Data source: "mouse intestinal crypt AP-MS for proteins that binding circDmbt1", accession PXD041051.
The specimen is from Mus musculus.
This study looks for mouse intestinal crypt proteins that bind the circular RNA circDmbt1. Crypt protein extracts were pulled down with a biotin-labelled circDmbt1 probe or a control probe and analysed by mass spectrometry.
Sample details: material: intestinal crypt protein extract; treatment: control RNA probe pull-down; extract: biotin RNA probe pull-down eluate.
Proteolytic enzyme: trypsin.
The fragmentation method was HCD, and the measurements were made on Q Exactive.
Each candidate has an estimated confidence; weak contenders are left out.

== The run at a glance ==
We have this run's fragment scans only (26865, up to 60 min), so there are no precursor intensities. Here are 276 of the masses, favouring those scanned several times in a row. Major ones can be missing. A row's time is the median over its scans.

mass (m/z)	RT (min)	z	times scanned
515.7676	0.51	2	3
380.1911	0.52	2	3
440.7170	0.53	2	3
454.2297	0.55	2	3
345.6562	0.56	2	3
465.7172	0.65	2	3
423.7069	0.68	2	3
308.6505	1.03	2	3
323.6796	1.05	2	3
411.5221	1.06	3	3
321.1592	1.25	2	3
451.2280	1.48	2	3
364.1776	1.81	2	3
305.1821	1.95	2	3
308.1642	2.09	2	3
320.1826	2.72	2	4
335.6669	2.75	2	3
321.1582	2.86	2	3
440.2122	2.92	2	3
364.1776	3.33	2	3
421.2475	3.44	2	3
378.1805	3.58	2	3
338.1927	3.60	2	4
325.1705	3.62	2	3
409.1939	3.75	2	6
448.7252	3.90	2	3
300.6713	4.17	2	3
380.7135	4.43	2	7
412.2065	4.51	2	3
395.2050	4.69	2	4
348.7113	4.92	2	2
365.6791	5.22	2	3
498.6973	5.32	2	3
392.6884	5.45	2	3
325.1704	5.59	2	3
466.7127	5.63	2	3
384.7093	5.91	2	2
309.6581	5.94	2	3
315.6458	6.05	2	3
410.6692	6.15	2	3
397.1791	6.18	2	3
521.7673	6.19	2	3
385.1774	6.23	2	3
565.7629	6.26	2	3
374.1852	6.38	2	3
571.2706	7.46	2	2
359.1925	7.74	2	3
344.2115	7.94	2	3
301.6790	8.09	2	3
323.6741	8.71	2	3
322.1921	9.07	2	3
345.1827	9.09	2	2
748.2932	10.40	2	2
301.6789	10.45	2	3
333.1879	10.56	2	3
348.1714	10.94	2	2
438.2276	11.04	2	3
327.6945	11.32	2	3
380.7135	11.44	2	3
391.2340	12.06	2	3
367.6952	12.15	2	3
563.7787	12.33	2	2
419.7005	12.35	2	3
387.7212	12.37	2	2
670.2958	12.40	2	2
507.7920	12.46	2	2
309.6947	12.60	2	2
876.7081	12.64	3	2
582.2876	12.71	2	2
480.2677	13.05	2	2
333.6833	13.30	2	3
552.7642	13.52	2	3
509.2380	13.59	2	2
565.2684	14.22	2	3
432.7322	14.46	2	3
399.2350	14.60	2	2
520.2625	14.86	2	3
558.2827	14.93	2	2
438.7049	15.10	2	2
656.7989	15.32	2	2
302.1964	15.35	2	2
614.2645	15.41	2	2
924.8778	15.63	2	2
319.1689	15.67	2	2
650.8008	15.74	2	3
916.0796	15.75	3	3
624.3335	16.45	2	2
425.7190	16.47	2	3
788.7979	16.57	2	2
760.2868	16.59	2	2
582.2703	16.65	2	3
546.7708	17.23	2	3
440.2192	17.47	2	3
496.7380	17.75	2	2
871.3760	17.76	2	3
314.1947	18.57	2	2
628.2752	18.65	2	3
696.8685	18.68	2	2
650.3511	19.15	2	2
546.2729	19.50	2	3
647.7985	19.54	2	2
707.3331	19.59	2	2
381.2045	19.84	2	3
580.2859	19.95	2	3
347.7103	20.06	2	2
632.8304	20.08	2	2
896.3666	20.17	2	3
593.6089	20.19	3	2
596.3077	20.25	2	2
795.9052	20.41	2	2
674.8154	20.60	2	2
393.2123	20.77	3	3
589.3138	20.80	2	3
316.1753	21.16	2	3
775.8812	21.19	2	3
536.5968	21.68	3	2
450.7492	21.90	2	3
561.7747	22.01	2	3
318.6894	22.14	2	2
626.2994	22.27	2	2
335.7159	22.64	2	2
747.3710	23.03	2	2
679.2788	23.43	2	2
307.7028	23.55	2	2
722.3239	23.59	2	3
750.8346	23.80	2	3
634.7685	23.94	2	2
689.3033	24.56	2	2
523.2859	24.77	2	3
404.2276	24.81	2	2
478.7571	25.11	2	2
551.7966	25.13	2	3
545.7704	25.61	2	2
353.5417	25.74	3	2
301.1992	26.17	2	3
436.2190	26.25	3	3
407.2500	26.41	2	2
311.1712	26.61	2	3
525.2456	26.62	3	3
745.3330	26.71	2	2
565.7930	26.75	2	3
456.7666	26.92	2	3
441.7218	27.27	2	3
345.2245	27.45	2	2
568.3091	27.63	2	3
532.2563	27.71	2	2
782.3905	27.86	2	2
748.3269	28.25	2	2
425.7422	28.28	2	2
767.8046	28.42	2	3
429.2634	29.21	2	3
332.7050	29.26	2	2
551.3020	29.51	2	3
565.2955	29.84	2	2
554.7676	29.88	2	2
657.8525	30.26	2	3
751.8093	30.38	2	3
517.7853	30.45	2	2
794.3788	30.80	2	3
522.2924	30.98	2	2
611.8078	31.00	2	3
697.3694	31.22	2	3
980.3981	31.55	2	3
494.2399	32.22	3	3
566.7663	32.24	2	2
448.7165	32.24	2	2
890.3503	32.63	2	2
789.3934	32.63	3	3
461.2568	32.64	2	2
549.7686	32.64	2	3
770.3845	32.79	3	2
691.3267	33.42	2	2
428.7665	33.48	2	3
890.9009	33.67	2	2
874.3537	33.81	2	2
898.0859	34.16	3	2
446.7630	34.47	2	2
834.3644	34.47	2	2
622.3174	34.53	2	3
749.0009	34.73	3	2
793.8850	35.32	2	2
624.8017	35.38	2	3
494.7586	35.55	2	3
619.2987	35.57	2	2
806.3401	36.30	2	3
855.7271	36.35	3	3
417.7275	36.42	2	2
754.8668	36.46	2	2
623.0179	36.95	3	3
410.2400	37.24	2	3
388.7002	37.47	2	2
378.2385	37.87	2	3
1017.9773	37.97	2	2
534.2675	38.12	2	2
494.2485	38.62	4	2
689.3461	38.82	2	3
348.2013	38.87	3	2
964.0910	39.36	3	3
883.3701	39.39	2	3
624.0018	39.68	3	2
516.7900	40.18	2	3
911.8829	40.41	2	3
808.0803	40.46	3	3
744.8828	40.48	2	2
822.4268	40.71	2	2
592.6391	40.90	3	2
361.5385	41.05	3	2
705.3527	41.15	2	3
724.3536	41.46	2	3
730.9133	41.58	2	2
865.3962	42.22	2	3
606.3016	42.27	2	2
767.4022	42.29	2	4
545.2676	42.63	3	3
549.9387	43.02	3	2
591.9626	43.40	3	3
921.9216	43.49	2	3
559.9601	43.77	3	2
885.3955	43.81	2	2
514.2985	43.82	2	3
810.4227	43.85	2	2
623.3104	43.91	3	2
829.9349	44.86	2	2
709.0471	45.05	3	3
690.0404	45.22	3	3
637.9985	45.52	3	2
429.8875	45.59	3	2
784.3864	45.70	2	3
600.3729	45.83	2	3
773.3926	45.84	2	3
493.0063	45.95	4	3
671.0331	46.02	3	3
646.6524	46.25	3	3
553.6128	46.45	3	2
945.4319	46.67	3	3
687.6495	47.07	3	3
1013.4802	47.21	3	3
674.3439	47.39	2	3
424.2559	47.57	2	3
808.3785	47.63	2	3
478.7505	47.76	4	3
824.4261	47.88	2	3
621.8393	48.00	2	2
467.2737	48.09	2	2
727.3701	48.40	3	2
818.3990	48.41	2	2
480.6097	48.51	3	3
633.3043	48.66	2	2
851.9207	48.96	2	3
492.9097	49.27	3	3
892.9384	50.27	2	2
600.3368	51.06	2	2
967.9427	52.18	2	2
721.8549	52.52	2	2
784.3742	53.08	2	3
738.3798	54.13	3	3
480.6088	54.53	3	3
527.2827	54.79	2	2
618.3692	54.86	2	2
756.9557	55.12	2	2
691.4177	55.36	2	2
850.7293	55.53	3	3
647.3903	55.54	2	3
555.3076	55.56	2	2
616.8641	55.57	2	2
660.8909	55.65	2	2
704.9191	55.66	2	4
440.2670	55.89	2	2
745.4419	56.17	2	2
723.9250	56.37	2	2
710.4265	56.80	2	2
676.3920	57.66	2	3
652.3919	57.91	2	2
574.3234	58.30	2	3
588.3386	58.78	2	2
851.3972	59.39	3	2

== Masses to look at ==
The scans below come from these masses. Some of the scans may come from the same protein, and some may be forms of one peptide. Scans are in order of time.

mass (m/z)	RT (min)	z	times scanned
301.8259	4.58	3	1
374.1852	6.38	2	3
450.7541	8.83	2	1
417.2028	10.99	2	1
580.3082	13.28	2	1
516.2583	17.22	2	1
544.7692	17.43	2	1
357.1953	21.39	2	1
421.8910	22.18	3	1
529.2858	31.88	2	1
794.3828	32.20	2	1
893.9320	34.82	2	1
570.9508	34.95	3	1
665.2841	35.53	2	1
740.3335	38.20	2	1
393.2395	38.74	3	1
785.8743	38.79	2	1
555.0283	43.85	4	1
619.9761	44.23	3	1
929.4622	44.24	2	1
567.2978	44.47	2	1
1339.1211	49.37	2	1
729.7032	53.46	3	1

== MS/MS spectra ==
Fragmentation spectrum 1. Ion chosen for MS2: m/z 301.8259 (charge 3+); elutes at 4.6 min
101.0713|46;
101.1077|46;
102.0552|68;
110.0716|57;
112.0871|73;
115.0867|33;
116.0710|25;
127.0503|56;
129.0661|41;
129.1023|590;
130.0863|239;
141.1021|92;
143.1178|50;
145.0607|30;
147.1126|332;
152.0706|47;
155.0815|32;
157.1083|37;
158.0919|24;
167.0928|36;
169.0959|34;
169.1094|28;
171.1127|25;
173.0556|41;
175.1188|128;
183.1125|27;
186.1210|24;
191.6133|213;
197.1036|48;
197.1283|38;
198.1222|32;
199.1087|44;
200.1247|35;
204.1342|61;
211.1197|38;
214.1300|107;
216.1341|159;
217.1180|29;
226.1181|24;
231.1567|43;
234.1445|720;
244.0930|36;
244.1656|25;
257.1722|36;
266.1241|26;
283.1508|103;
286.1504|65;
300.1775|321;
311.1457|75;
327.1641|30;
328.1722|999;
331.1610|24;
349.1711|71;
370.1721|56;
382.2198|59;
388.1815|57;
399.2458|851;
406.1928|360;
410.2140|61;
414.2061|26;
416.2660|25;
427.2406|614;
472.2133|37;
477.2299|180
Likeliest peptide: RGNVAGDSK
Confidence: high
Source protein: Elongation factor 1-alpha 1 (Eef1a1, P10126)
Marked peaks: 101.0713 internal-AG-CO; 101.1077 imm(K); 112.0871 imm(R-NH3); 129.0661 internal-AG; 129.1023 y1-H2O; 130.0863 y1-NH3; 143.1178 internal-VA-CO; 145.0607 internal-GD-CO; 147.1126 y1; 171.1127 internal-VA; 173.0556 internal-GD; 197.1036 b2-NH3; 214.1300 b2; 216.1341 y2-H2O; 217.1180 y2-NH3; 234.1445 y2; 244.0930 internal-AGD; 300.1775 a3; 311.1457 b3-NH3; 328.1722 b3; 331.1610 y3-H2O; 349.1711 y3; 388.1815 y4-H2O; 399.2458 a4; 406.1928 y4; 410.2140 b4-NH3; 427.2406 b4; 477.2299 y5

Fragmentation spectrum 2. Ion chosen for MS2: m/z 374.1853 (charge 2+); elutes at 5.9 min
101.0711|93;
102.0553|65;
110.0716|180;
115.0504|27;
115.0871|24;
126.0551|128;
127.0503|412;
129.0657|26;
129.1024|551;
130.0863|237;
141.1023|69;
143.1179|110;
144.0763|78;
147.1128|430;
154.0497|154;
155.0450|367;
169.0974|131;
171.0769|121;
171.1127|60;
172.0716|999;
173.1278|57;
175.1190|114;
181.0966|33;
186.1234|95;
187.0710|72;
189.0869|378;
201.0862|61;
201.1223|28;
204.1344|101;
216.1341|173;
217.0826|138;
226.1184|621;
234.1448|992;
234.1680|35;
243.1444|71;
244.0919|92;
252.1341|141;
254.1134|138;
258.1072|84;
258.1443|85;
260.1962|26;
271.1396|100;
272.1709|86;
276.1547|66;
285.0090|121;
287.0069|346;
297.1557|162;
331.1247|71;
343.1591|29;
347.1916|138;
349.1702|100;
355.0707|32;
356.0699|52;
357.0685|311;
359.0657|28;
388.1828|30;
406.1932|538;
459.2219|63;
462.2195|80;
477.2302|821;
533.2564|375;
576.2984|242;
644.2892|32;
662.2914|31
Against scan 1, the neutral mass is about 156.10 Da lighter. Shared peaks include scan 1's y1, y2, y3, y4 and y5. Moved by the same mass: that scan's b3 to 172.0716 (b2 here), b4 to 271.1396 (b3 here).
Likeliest peptide: GNVAGDSK
Confidence: high
Source protein: Elongation factor 1-alpha 1 (Eef1a1, P10126)
Marked peaks: 101.0711 internal-AG-CO; 129.0657 internal-AG; 129.1024 y1-H2O; 130.0863 y1-NH3; 143.1179 internal-VA-CO; 144.0763 a2; 147.1128 y1; 155.0450 b2-NH3; 171.1127 internal-VA; 172.0716 b2; 216.1341 y2-H2O; 234.1448 y2; 243.1444 a3; 244.0919 internal-AGD; 254.1134 b3-NH3; 271.1396 b3; 331.1247 internal-AGDS; 343.1591 internal-VAGD; 349.1702 y3; 388.1828 y4-H2O; 406.1932 y4; 459.2219 y5-H2O; 477.2302 y5; 576.2984 y6

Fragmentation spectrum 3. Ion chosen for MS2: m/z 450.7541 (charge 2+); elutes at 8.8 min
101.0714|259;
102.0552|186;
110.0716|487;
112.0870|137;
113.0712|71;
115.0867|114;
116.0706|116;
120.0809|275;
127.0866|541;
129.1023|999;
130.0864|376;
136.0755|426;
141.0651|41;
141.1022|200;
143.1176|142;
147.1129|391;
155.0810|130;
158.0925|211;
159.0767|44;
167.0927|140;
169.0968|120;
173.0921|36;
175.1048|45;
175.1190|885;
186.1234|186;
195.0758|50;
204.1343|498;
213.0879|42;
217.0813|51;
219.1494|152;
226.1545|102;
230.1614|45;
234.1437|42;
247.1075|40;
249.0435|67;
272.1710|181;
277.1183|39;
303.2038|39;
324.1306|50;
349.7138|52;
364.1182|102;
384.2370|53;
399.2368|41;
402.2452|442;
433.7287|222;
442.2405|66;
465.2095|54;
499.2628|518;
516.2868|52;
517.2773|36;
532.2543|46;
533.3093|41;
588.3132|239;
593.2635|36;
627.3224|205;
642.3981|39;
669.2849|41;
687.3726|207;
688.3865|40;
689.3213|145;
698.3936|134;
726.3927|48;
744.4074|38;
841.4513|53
Likeliest peptide: [+57.0215]-RVADQVR
Confidence: medium
Source protein: Myosin-14 (Myh14, Q6URW6), if the peptide is right
Marked peaks: 101.0714 imm(Q); 112.0870 imm(R-NH3); 158.0925 y1-NH3; 175.1190 y1; 384.2370 b3; 402.2452 y3; 442.2405 precursor-NH3^2; 499.2628 b4; 517.2773 y4; 588.3132 y5; 627.3224 b5; 687.3726 y6; 698.3936 a6; 726.3927 b6

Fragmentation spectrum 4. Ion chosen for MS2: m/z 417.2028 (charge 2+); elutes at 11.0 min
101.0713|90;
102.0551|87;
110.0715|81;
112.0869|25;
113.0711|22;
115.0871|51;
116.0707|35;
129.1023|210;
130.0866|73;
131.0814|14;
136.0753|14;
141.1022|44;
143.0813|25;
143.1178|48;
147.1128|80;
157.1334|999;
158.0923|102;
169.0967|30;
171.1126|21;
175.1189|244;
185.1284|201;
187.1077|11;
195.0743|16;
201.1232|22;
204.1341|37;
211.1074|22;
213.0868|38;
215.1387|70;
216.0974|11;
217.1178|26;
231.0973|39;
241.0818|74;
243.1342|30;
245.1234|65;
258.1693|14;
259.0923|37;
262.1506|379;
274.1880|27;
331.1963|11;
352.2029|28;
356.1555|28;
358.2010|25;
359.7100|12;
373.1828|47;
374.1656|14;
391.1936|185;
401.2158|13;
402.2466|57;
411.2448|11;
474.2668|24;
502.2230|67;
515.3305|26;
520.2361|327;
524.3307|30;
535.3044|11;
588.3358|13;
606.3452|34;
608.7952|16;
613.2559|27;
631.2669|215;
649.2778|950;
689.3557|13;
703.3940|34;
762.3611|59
Likeliest peptide: ALEEESR
Confidence: high
Source protein: Myosin-14 (Myh14, Q6URW6) (or a close relative)
Marked peaks: 102.0551 imm(E); 112.0869 imm(R-NH3); 157.1334 a2; 158.0923 y1-NH3; 175.1189 y1; 185.1284 b2; 215.1387 internal-LE-CO; 231.0973 internal-EE-CO; 241.0818 internal-EE-H2O; 243.1342 internal-LE; 245.1234 y2-NH3; 259.0923 internal-EE; 262.1506 y2; 373.1828 y3-H2O; 374.1656 y3-NH3; 391.1936 y3; 502.2230 y4-H2O; 520.2361 y4; 631.2669 y5-H2O; 649.2778 y5; 762.3611 y6

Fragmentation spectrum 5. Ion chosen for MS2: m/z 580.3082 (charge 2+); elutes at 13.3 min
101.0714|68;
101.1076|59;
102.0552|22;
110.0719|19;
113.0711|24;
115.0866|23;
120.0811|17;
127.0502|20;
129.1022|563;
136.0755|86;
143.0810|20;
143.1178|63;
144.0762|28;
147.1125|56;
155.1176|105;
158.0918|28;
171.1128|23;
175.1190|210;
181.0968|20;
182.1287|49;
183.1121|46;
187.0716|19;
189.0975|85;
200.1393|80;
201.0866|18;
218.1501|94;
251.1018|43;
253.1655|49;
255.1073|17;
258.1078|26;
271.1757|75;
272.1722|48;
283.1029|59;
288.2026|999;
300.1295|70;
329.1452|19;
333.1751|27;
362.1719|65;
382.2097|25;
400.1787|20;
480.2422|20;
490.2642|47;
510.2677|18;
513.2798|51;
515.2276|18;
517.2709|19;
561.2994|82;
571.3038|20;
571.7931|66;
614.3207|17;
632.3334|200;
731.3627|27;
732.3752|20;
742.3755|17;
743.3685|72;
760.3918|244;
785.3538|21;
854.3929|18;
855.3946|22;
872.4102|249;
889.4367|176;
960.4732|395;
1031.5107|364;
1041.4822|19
Likeliest peptide: KAAEQAASDLR
Confidence: high
Source protein: Myosin-14 (Myh14, Q6URW6)
Marked peaks: 101.0714 imm(Q); 101.1076 a1; 102.0552 imm(E); 115.0866 internal-AA-CO; 143.0810 internal-AA; 158.0918 y1-NH3; 175.1190 y1; 182.1287 b2-H2O; 183.1121 b2-NH3; 200.1393 b2; 201.0866 internal-AE; 253.1655 b3-H2O; 258.1078 internal-EQ; 271.1757 b3; 288.2026 y2; 329.1452 internal-AEQ; 382.2097 b4-H2O; 490.2642 y4; 510.2677 b5-H2O; 561.2994 y5; 571.3038 precursor-H2O^2; 571.7931 precursor-NH3^2; 614.3207 y6-H2O; 632.3334 y6; 743.3685 y7-NH3; 760.3918 y7; 854.3929 b9-H2O; 872.4102 b9; 889.4367 y8; 960.4732 y9; 1031.5107 y10

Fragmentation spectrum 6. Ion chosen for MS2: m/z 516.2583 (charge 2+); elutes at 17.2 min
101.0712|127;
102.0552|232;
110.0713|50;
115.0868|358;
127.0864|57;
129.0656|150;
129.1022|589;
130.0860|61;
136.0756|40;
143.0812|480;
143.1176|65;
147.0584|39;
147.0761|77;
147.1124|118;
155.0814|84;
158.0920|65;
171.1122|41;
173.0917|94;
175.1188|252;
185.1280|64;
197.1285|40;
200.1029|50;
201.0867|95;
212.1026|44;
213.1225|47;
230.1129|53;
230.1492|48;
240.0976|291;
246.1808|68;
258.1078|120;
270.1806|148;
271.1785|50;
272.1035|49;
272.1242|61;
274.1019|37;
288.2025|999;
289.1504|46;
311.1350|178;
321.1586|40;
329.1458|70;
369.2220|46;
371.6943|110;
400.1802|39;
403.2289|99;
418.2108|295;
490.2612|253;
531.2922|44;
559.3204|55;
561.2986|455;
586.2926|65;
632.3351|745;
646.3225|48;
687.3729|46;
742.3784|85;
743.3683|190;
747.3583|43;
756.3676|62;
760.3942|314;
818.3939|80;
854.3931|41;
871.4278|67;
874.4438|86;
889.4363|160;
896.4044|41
Compared with scan 5, this peptide measures about 128.10 Da lighter. Recurring here: scan 5's y1, y2, y4, y5, y6, y7 and y8. Shifted by that mass: that scan's b3 to 143.0812 (b2 here).
Likeliest peptide: AAEQAASDLR
Confidence: high
Source protein: Myosin-14 (Myh14, Q6URW6)
Marked peaks: 101.0712 imm(Q); 102.0552 imm(E); 115.0868 a2; 143.0812 b2; 158.0920 y1-NH3; 173.0917 internal-AE-CO; 175.1188 y1; 200.1029 internal-QA; 201.0867 internal-AE; 212.1026 internal-AAS-H2O; 230.1129 internal-AAS; 240.0976 internal-EQ-H2O; 258.1078 internal-EQ; 271.1785 y2-NH3; 272.1242 b3; 274.1019 internal-ASD; 288.2025 y2; 311.1350 internal-AEQ-H2O; 329.1458 internal-AEQ; 371.6943 y7-H2O^2; 400.1802 b4; 403.2289 y3; 490.2612 y4; 561.2986 y5; 632.3351 y6; 742.3784 y7-H2O; 743.3683 y7-NH3; 760.3942 y7; 871.4278 y8-H2O; 889.4363 y8

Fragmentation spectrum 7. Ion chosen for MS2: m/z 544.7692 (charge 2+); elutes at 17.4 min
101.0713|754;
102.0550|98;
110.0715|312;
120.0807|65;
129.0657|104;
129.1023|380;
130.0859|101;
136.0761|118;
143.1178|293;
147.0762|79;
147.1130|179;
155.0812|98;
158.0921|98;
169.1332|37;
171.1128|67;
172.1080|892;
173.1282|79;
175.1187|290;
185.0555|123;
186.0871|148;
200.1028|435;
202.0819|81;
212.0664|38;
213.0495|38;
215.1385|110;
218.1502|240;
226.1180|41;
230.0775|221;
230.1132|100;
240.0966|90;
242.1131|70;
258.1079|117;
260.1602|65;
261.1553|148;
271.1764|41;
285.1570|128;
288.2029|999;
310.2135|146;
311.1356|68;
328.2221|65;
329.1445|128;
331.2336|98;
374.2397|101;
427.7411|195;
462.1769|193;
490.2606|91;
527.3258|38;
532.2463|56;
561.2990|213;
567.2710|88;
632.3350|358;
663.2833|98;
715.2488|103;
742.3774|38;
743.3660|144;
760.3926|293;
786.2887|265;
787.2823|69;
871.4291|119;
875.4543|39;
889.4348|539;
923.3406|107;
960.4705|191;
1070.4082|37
Against scan 6, the neutral mass is about 57.02 Da heavier. The peaks in common include scan 6's y1, y2, y4, y5, y6, y7 and y8. Moved by the same mass: that scan's b2 to 200.1028, b3 to 329.1445.
Likeliest peptide: [+57.0215]-AAEQAASDLR
Confidence: medium
Source protein: Myosin-14 (Myh14, Q6URW6), if the peptide is right
Marked peaks: 101.0713 a1; 102.0550 imm(E); 129.0657 b1; 158.0921 y1-NH3; 172.1080 a2; 175.1187 y1; 200.1028 b2; 230.1132 internal-AAS; 240.0966 internal-EQ-H2O; 258.1079 internal-EQ; 271.1764 y2-NH3; 288.2029 y2; 311.1356 b3-H2O; 329.1445 b3; 490.2606 y4; 561.2990 y5; 632.3350 y6; 742.3774 y7-H2O; 743.3660 y7-NH3; 760.3926 y7; 871.4291 y8-H2O; 889.4348 y8; 960.4705 y9

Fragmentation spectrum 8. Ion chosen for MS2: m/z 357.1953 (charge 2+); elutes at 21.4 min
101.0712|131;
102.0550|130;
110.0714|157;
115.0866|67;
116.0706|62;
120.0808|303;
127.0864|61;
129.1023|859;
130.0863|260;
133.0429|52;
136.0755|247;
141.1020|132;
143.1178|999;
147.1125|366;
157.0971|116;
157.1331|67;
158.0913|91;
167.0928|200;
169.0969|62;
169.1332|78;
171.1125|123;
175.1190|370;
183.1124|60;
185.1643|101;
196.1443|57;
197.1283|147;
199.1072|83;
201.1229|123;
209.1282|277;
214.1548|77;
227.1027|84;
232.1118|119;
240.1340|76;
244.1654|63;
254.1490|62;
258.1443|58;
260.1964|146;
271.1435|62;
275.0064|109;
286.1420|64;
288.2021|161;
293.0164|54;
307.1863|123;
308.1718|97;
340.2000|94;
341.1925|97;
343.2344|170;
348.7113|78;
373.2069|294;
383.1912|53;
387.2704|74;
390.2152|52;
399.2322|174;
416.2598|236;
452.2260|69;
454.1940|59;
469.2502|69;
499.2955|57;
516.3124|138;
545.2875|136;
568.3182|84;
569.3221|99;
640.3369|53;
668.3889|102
Likeliest peptide: no confident match

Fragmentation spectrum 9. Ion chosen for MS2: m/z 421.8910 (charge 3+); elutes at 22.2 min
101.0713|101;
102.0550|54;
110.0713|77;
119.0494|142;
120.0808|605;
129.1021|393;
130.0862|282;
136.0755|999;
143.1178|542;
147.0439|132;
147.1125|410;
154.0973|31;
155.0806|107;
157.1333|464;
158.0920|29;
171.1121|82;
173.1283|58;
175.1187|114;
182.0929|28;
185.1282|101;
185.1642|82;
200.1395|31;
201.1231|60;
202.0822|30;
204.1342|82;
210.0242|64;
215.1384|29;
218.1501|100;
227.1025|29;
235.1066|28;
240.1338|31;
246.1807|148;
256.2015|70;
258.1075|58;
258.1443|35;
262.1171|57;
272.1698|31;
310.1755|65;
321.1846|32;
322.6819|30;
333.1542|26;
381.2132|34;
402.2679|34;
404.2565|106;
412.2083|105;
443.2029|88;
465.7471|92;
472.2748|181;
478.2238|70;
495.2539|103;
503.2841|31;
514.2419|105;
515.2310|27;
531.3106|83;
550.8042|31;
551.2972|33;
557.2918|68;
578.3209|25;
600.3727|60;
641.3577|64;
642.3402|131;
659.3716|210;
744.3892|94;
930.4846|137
Likeliest peptide: YGISNEKPEVK
Confidence: fairly high
Source protein: RNA polymerase II-associated factor 1 homolog (Paf1, Q8K2T8)
Marked peaks: 102.0550 imm(E); 129.1021 y1-H2O; 130.0862 y1-NH3; 136.0755 imm(Y); 147.1125 y1; 240.1338 internal-GIS-H2O; 246.1807 y2; 258.1443 internal-GIS; 465.7471 y8^2; 472.2748 y4; 550.8042 y10^2; 600.3727 y5; 930.4846 y8

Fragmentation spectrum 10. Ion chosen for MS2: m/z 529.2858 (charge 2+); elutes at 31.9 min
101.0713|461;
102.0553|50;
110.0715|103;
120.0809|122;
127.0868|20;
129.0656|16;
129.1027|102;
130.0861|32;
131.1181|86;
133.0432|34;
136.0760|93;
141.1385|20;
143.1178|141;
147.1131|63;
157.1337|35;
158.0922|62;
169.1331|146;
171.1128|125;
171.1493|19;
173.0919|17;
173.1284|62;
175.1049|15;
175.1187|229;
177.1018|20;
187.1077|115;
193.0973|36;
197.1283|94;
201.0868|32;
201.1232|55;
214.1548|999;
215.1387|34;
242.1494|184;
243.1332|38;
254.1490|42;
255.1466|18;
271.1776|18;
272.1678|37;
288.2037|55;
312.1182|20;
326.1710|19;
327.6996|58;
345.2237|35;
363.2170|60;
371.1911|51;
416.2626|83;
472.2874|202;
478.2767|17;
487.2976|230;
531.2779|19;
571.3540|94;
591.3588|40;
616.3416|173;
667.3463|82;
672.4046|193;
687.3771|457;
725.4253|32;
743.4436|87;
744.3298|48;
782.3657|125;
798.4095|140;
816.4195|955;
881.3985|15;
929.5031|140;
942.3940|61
Likeliest peptide: [+57.0215]-ALEAEAAGLR
Confidence: fairly high
Source protein: Myosin-14 (Myh14, Q6URW6)
Marked peaks: 101.0713 a1; 102.0553 imm(E); 129.0656 b1; 143.1178 internal-GL-CO; 158.0922 y1-NH3; 171.1128 internal-GL; 173.0919 internal-EA-CO; 175.1187 y1; 201.0868 internal-EA; 214.1548 a2; 215.1387 internal-LE-CO; 242.1494 b2; 243.1332 internal-LE; 271.1776 y2-NH3; 288.2037 y2; 345.2237 y3; 371.1911 b3; 416.2626 y4; 487.2976 y5; 616.3416 y6; 687.3771 y7; 798.4095 y8-H2O; 816.4195 y8; 929.5031 y9

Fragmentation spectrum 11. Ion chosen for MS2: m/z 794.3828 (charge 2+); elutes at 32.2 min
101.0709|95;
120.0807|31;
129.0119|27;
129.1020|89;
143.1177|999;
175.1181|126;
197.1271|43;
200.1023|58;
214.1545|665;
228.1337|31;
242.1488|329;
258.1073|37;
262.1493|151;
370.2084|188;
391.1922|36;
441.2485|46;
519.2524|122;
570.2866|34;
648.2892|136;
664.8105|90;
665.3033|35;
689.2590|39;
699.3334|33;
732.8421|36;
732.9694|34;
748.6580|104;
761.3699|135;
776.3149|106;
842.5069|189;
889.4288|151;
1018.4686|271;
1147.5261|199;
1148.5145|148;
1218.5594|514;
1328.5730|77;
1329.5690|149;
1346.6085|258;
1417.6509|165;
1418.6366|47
Likeliest peptide: [+57.0215]-LAQAEEQLEQESR
Confidence: fairly high
Source protein: Myosin-14 (Myh14, Q6URW6)
Marked peaks: 101.0709 imm(Q); 143.1177 a1; 175.1181 y1; 200.1023 internal-AQ; 214.1545 a2; 242.1488 b2; 258.1073 internal-EQ; 262.1493 y2; 370.2084 b3; 391.1922 y3; 441.2485 b4; 519.2524 y4; 570.2866 b5; 648.2892 y5; 664.8105 y11-H2O^2; 665.3033 y11-NH3^2; 699.3334 b6; 761.3699 y6; 889.4288 y7; 1018.4686 y8; 1147.5261 y9; 1218.5594 y10; 1329.5690 y11-NH3; 1346.6085 y11; 1417.6509 y12

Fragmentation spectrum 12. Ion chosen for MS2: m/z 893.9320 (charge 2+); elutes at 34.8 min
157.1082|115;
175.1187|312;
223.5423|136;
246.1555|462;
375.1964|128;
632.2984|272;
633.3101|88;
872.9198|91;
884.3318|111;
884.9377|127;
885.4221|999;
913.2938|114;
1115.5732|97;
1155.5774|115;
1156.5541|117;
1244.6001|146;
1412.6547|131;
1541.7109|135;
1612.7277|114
Likeliest peptide: RQEEEAAVLEAGEEAR
Confidence: fairly high
Source protein: Myosin-14 (Myh14, Q6URW6)
Marked peaks: 157.1082 y1-H2O; 175.1187 y1; 246.1555 y2; 375.1964 y3; 632.2984 y6; 633.3101 b12-H2O^2; 884.9377 precursor-H2O^2; 885.4221 precursor-NH3^2; 1115.5732 y11; 1155.5774 b10; 1244.6001 y12; 1412.6547 b13; 1541.7109 b14; 1612.7277 b15

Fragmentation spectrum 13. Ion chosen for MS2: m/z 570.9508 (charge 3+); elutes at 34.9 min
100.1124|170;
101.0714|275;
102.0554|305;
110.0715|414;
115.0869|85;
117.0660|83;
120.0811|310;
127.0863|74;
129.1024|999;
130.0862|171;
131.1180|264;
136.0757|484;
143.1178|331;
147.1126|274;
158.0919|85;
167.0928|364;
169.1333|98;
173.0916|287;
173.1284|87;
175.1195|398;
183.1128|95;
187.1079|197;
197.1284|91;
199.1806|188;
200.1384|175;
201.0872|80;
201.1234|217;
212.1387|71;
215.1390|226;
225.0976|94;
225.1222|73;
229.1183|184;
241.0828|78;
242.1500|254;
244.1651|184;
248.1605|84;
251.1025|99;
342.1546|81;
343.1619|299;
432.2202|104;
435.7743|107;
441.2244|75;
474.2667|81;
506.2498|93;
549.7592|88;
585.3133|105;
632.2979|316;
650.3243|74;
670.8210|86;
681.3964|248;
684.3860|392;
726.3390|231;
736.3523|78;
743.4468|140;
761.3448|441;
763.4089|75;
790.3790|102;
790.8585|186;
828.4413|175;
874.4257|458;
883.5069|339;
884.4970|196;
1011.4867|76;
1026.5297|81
Likeliest peptide: IQELESHLEAEEGAR
Confidence: fairly high
Source protein: Myosin-14 (Myh14, Q6URW6)
Marked peaks: 101.0714 imm(Q); 102.0554 imm(E); 110.0715 imm(H); 158.0919 y1-NH3; 175.1195 y1; 225.1222 b2-NH3; 242.1500 b2; 432.2202 y4; 506.2498 y9^2; 549.7592 y10^2; 632.2979 y6; 670.8210 y12^2; 726.3390 y13-H2O^2; 761.3448 y7; 790.3790 y14-H2O^2; 790.8585 y14-NH3^2; 874.4257 y8; 1011.4867 y9

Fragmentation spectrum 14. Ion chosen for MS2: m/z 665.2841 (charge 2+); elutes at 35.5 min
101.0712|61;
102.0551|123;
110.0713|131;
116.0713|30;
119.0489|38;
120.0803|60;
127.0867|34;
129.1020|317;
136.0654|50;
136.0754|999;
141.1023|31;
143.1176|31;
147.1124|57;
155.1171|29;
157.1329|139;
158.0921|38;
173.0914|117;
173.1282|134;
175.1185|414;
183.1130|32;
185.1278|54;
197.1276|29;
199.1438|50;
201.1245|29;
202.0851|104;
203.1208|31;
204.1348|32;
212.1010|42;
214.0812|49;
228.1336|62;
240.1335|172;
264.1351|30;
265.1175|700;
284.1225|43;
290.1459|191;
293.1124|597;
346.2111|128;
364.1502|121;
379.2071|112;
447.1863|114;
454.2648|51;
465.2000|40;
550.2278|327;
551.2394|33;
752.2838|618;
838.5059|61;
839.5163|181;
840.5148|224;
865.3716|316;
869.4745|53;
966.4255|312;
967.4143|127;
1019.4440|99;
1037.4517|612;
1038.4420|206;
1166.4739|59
Likeliest peptide: YEATISDMEDR
Confidence: high
Source protein: Myosin-14 (Myh14, Q6URW6)
Marked peaks: 102.0551 imm(E); 136.0754 imm(Y); 158.0921 y1-NH3; 173.0914 internal-AT; 173.1282 internal-IS-CO; 175.1185 y1; 183.1130 internal-IS-H2O; 201.1245 internal-IS; 265.1175 a2; 290.1459 y2; 293.1124 b2; 364.1502 b3; 447.1863 b4-H2O; 465.2000 b4; 550.2278 y4; 752.2838 y6; 865.3716 y7; 966.4255 y8; 1019.4440 y9-H2O; 1037.4517 y9

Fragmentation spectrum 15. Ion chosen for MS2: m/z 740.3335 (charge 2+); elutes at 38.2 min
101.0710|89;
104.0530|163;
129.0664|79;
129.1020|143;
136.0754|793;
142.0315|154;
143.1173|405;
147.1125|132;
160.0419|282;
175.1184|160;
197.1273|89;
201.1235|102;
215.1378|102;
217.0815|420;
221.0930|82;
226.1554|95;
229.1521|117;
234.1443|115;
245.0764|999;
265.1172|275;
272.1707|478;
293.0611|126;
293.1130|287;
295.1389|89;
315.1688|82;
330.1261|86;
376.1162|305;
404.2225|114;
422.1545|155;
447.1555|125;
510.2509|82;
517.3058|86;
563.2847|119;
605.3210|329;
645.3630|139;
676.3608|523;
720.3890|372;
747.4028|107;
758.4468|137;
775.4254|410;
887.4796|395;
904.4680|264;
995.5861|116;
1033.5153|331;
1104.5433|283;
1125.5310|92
Likeliest peptide: DEMAEEVASGNLSK
Confidence: high
Source protein: Myosin-14 (Myh14, Q6URW6)
Marked peaks: 104.0530 imm(M); 129.1020 y1-H2O; 147.1125 y1; 201.1235 internal-LS; 217.0815 a2; 234.1443 y2; 245.0764 b2; 330.1261 internal-AEE; 376.1162 b3; 447.1555 b4; 605.3210 y6; 676.3608 y7; 775.4254 y8; 904.4680 y9; 1033.5153 y10; 1104.5433 y11

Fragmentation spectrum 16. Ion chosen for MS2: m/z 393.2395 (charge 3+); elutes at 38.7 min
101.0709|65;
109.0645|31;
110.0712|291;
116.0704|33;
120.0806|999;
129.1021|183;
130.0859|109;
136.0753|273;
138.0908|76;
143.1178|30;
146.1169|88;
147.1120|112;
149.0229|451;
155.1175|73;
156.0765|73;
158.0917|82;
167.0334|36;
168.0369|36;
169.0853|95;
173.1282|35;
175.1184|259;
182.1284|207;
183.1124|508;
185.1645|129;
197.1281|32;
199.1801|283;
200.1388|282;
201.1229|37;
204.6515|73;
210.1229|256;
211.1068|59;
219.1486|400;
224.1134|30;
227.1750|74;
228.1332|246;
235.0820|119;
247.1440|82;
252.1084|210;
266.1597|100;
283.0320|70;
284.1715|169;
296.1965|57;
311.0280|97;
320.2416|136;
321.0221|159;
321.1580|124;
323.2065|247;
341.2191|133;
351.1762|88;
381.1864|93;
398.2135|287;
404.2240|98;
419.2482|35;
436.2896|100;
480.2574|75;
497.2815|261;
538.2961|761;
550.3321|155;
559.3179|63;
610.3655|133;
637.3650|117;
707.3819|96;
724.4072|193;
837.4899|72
Likeliest peptide: QVIINLVNHK
Confidence: high
Source protein: Phosphatidylinositol-3-phosphatase SAC1 (Sacm1l, Q9EP69)
Marked peaks: 101.0709 a1; 110.0712 imm(H); 129.1021 y1-H2O; 130.0859 y1-NH3; 147.1120 y1; 200.1388 a2; 210.1229 b2-H2O; 211.1068 b2-NH3; 228.1332 b2; 266.1597 y2-H2O; 284.1715 y2; 323.2065 b3-H2O; 341.2191 b3; 351.1762 internal-VNH; 381.1864 y3-NH3; 398.2135 y3; 419.2482 y7^2; 436.2896 b4-H2O; 480.2574 y4-NH3; 497.2815 y4; 550.3321 b5-H2O; 610.3655 y5; 707.3819 y6-NH3; 724.4072 y6; 837.4899 y7

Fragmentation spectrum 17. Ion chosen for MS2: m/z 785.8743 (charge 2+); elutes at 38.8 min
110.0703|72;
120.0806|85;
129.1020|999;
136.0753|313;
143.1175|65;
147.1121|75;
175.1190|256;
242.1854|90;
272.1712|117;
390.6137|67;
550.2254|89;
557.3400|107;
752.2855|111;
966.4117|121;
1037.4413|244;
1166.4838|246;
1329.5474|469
Relative to scan 14, this peptide measures about 241.18 Da heavier. Shared peaks include scan 14's y1, y4, y6, y8 and y9.
Likeliest peptide: LKYEATISDMEDR
Confidence: high
Source protein: Myosin-14 (Myh14, Q6URW6)
Marked peaks: 136.0753 imm(Y); 175.1190 y1; 242.1854 b2; 550.2254 y4; 752.2855 y6; 966.4117 y8; 1037.4413 y9; 1166.4838 y10; 1329.5474 y11

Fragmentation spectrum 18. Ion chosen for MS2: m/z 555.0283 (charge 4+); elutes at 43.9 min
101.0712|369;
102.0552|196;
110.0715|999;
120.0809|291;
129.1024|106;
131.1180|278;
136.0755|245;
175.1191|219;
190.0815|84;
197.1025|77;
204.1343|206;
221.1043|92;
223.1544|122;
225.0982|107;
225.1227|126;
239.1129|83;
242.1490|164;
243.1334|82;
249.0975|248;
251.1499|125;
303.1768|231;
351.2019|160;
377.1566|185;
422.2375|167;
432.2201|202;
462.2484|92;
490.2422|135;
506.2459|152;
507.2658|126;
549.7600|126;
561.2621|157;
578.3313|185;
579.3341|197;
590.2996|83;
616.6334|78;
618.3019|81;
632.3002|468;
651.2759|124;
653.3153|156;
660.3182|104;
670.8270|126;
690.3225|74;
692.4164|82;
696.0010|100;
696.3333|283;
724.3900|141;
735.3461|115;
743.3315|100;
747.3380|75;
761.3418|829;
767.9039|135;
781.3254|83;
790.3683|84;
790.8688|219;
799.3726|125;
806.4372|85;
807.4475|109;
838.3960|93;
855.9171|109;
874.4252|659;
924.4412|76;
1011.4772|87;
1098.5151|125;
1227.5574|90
Compared with scan 13, this peptide measures about 506.25 Da heavier. The peaks in common include scan 13's y4, y6, y7, y8, y9, y9^2, y10^2 and y12^2.
Likeliest peptide: LQQHIQELESHLEAEEGAR
Confidence: high
Source protein: Myosin-14 (Myh14, Q6URW6)
Marked peaks: 101.0712 imm(Q); 102.0552 imm(E); 110.0715 imm(H); 175.1191 y1; 197.1025 internal-SH-CO; 223.1544 internal-HI-CO; 225.0982 internal-SH; 225.1227 b2-NH3; 242.1490 b2; 243.1334 internal-EL; 251.1499 internal-HI; 303.1768 y3; 432.2201 y4; 490.2422 b4-NH3; 506.2459 y9^2; 507.2658 b4; 549.7600 y10^2; 561.2621 y5; 616.6334 y16^3; 632.3002 y6; 670.8270 y12^2; 735.3461 y13^2; 743.3315 y7-H2O; 761.3418 y7; 790.3683 y14-H2O^2; 790.8688 y14-NH3^2; 799.3726 y14^2; 855.9171 y15^2; 874.4252 y8; 924.4412 y16^2; 1011.4772 y9; 1098.5151 y10; 1227.5574 y11

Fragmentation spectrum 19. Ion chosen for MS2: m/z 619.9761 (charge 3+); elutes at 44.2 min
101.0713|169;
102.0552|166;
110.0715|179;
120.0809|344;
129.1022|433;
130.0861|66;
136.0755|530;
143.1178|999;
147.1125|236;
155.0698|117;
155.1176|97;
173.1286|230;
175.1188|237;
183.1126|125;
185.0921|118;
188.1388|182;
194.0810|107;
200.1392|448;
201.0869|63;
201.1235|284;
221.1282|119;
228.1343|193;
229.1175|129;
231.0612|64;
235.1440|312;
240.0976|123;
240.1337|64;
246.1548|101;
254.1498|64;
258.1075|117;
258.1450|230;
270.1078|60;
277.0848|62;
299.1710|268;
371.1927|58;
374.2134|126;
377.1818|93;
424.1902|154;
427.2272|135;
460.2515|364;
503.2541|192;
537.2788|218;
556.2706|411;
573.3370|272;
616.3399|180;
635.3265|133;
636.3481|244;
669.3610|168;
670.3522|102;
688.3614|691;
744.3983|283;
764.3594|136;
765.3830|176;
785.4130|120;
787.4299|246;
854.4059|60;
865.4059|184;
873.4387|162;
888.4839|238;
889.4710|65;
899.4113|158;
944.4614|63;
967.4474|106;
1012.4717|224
Likeliest peptide: [+57.0215]-LQQELDDATVDLGQQK
Confidence: medium
Source protein: Myosin-14 (Myh14, Q6URW6), if the peptide is right
Marked peaks: 101.0713 imm(Q); 102.0552 imm(E); 129.1022 y1-H2O; 130.0861 y1-NH3; 143.1178 a1; 147.1125 y1; 258.1450 y2-NH3; 299.1710 b2; 371.1927 internal-QEL; 427.2272 b3; 460.2515 y4; 556.2706 b4; 573.3370 y5; 669.3610 b5; 670.3522 y6-H2O; 688.3614 y6; 787.4299 y7; 888.4839 y8; 899.4113 b7

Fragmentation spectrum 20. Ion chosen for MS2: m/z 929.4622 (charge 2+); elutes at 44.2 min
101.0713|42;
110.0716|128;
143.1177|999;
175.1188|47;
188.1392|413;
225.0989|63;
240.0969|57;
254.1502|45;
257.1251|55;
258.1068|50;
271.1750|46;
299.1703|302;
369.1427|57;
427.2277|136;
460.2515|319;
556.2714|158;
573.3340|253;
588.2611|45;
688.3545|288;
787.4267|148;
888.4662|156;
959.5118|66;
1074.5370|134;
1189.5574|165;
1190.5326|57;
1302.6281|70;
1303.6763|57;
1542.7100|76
Likeliest peptide: [+57.0215]-LQQELDDATVDLGQQK
Confidence: medium
Source protein: Myosin-14 (Myh14, Q6URW6), if the peptide is right
Marked peaks: 101.0713 imm(Q); 143.1177 a1; 240.0969 internal-QE-H2O; 257.1251 internal-QQ; 258.1068 internal-QE; 271.1750 a2; 299.1703 b2; 427.2277 b3; 460.2515 y4; 556.2714 b4; 573.3340 y5; 688.3545 y6; 787.4267 y7; 888.4662 y8; 959.5118 y9; 1074.5370 y10; 1189.5574 y11; 1302.6281 y12; 1542.7100 y14-NH3

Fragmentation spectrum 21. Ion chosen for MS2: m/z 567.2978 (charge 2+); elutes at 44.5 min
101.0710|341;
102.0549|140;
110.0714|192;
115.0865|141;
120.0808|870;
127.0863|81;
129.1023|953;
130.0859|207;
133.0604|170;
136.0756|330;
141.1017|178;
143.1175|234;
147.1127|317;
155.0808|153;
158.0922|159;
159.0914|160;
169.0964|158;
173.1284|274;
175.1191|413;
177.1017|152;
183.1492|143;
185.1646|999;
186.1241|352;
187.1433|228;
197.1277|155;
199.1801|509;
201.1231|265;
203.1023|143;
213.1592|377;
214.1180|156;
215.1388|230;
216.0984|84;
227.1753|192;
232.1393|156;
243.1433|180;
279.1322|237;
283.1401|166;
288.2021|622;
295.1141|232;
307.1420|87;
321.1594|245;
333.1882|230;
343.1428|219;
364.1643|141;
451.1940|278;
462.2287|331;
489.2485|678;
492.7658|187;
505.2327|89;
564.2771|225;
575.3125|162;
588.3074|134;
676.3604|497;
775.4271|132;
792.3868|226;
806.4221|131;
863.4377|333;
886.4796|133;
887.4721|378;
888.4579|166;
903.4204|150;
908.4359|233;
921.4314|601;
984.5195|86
Likeliest peptide: LVEDILSGC[+57.0215]K
Confidence: high
Source protein: Maternal embryonic leucine zipper kinase (Melk, Q61846)
Marked peaks: 102.0549 imm(E); 129.1023 y1-H2O; 130.0859 y1-NH3; 147.1127 y1; 185.1646 a2; 213.1592 b2; 307.1420 y2; 364.1643 y3; 451.1940 y4; 564.2771 y5; 792.3868 y7; 903.4204 y8-H2O; 921.4314 y8

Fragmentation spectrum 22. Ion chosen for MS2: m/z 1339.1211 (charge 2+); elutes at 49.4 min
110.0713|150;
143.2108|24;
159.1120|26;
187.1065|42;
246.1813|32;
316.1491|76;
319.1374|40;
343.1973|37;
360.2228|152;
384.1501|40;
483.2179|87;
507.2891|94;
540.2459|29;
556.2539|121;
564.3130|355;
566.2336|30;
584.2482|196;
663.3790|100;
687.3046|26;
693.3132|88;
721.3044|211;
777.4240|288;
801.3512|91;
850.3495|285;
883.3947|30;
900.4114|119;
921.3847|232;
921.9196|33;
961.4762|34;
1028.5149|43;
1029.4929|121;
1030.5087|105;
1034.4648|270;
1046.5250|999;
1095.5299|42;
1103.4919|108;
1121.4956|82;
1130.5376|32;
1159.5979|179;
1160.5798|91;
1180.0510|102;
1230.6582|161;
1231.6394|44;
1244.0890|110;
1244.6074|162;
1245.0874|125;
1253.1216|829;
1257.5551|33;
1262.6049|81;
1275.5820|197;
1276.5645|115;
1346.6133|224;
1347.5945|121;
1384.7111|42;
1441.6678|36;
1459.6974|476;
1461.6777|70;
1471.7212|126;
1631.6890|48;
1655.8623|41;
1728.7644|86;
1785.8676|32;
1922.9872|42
Likeliest peptide: not identified

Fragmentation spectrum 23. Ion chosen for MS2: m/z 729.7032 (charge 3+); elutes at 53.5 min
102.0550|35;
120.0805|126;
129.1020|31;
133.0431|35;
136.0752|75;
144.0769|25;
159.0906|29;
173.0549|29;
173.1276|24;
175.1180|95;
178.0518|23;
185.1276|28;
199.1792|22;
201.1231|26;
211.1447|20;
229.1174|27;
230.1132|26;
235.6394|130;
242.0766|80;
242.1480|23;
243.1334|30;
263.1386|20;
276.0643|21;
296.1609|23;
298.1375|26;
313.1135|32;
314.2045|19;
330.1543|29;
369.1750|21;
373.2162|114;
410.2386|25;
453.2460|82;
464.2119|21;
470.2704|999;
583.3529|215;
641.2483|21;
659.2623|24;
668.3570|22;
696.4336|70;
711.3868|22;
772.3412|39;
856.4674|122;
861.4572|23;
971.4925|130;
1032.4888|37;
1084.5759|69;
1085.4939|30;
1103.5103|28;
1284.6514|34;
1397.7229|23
Likeliest peptide: DGSASGTTLLEALDC[+57.0215]ILPPTR
Confidence: high
Source protein: Elongation factor 1-alpha 1 (Eef1a1, P10126)
Marked peaks: 102.0550 imm(E); 133.0431 imm(C(cam)); 173.0549 b2; 175.1180 y1; 185.1276 internal-AL; 201.1231 internal-LD-CO; 211.1447 internal-LP; 229.1174 internal-LD; 235.6394 y4^2; 242.0766 b3-H2O; 243.1334 internal-LE; 276.0643 internal-DC[+57.0215]; 296.1609 internal-PPT; 313.1135 b4-H2O; 373.2162 y3; 453.2460 y4-NH3; 470.2704 y4; 583.3529 y5; 659.2623 b8-H2O; 696.4336 y6; 772.3412 b9-H2O; 856.4674 y7; 971.4925 y8; 1032.4888 b11; 1084.5759 y9; 1085.4939 b12-H2O; 1103.5103 b12; 1284.6514 y11; 1397.7229 y12

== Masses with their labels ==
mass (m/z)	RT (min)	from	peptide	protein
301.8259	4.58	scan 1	RGNVAGDSK	Eef1a1
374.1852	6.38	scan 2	GNVAGDSK	Eef1a1
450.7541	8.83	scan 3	[+57.0215]-RVADQVR (uncertain)	Myh14, if the peptide is right
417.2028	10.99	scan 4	ALEEESR	Myh14 (or a close relative)
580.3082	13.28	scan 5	KAAEQAASDLR	Myh14
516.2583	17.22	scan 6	AAEQAASDLR	Myh14
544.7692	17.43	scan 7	[+57.0215]-AAEQAASDLR (uncertain)	Myh14, if the peptide is right
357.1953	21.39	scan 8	unknown	-
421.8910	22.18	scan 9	YGISNEKPEVK	Paf1
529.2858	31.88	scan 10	[+57.0215]-ALEAEAAGLR	Myh14
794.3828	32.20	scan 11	[+57.0215]-LAQAEEQLEQESR	Myh14
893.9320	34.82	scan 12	RQEEEAAVLEAGEEAR	Myh14
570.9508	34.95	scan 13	IQELESHLEAEEGAR	Myh14
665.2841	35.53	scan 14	YEATISDMEDR	Myh14
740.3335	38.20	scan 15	DEMAEEVASGNLSK	Myh14
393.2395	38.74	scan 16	QVIINLVNHK	Sacm1l
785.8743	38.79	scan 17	LKYEATISDMEDR	Myh14
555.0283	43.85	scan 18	LQQHIQELESHLEAEEGAR	Myh14
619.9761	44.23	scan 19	[+57.0215]-LQQELDDATVDLGQQK (uncertain)	Myh14, if the peptide is right
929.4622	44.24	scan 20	[+57.0215]-LQQELDDATVDLGQQK (uncertain)	Myh14, if the peptide is right
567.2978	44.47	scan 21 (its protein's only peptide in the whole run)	LVEDILSGC[+57.0215]K	Melk (rests on one peptide)
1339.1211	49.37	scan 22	unknown	-
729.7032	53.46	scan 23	DGSASGTTLLEALDC[+57.0215]ILPPTR	Eef1a1

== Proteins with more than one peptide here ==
- Scans 1, 2 and 23: 3 peptides of Elongation factor 1-alpha 1 (Eef1a1, P10126). These scans cover residues 220-240 and 322-330 of its 462 residues.
- Scans 4, 5, 6, 10, 11, 12, 13, 14, 15, 17 and 18: 11 peptides of Myosin-14 (Myh14, Q6URW6). These scans cover residues 969-987, 1051-1063, 1203-1209, 1361-1370, 1400-1415, 1556-1566, 1732-1745 and 1844-1856 of its 2000 residues. 1 of the peptides could also come from a close relative. Scans 3, 7, 19 and 20 may belong here too.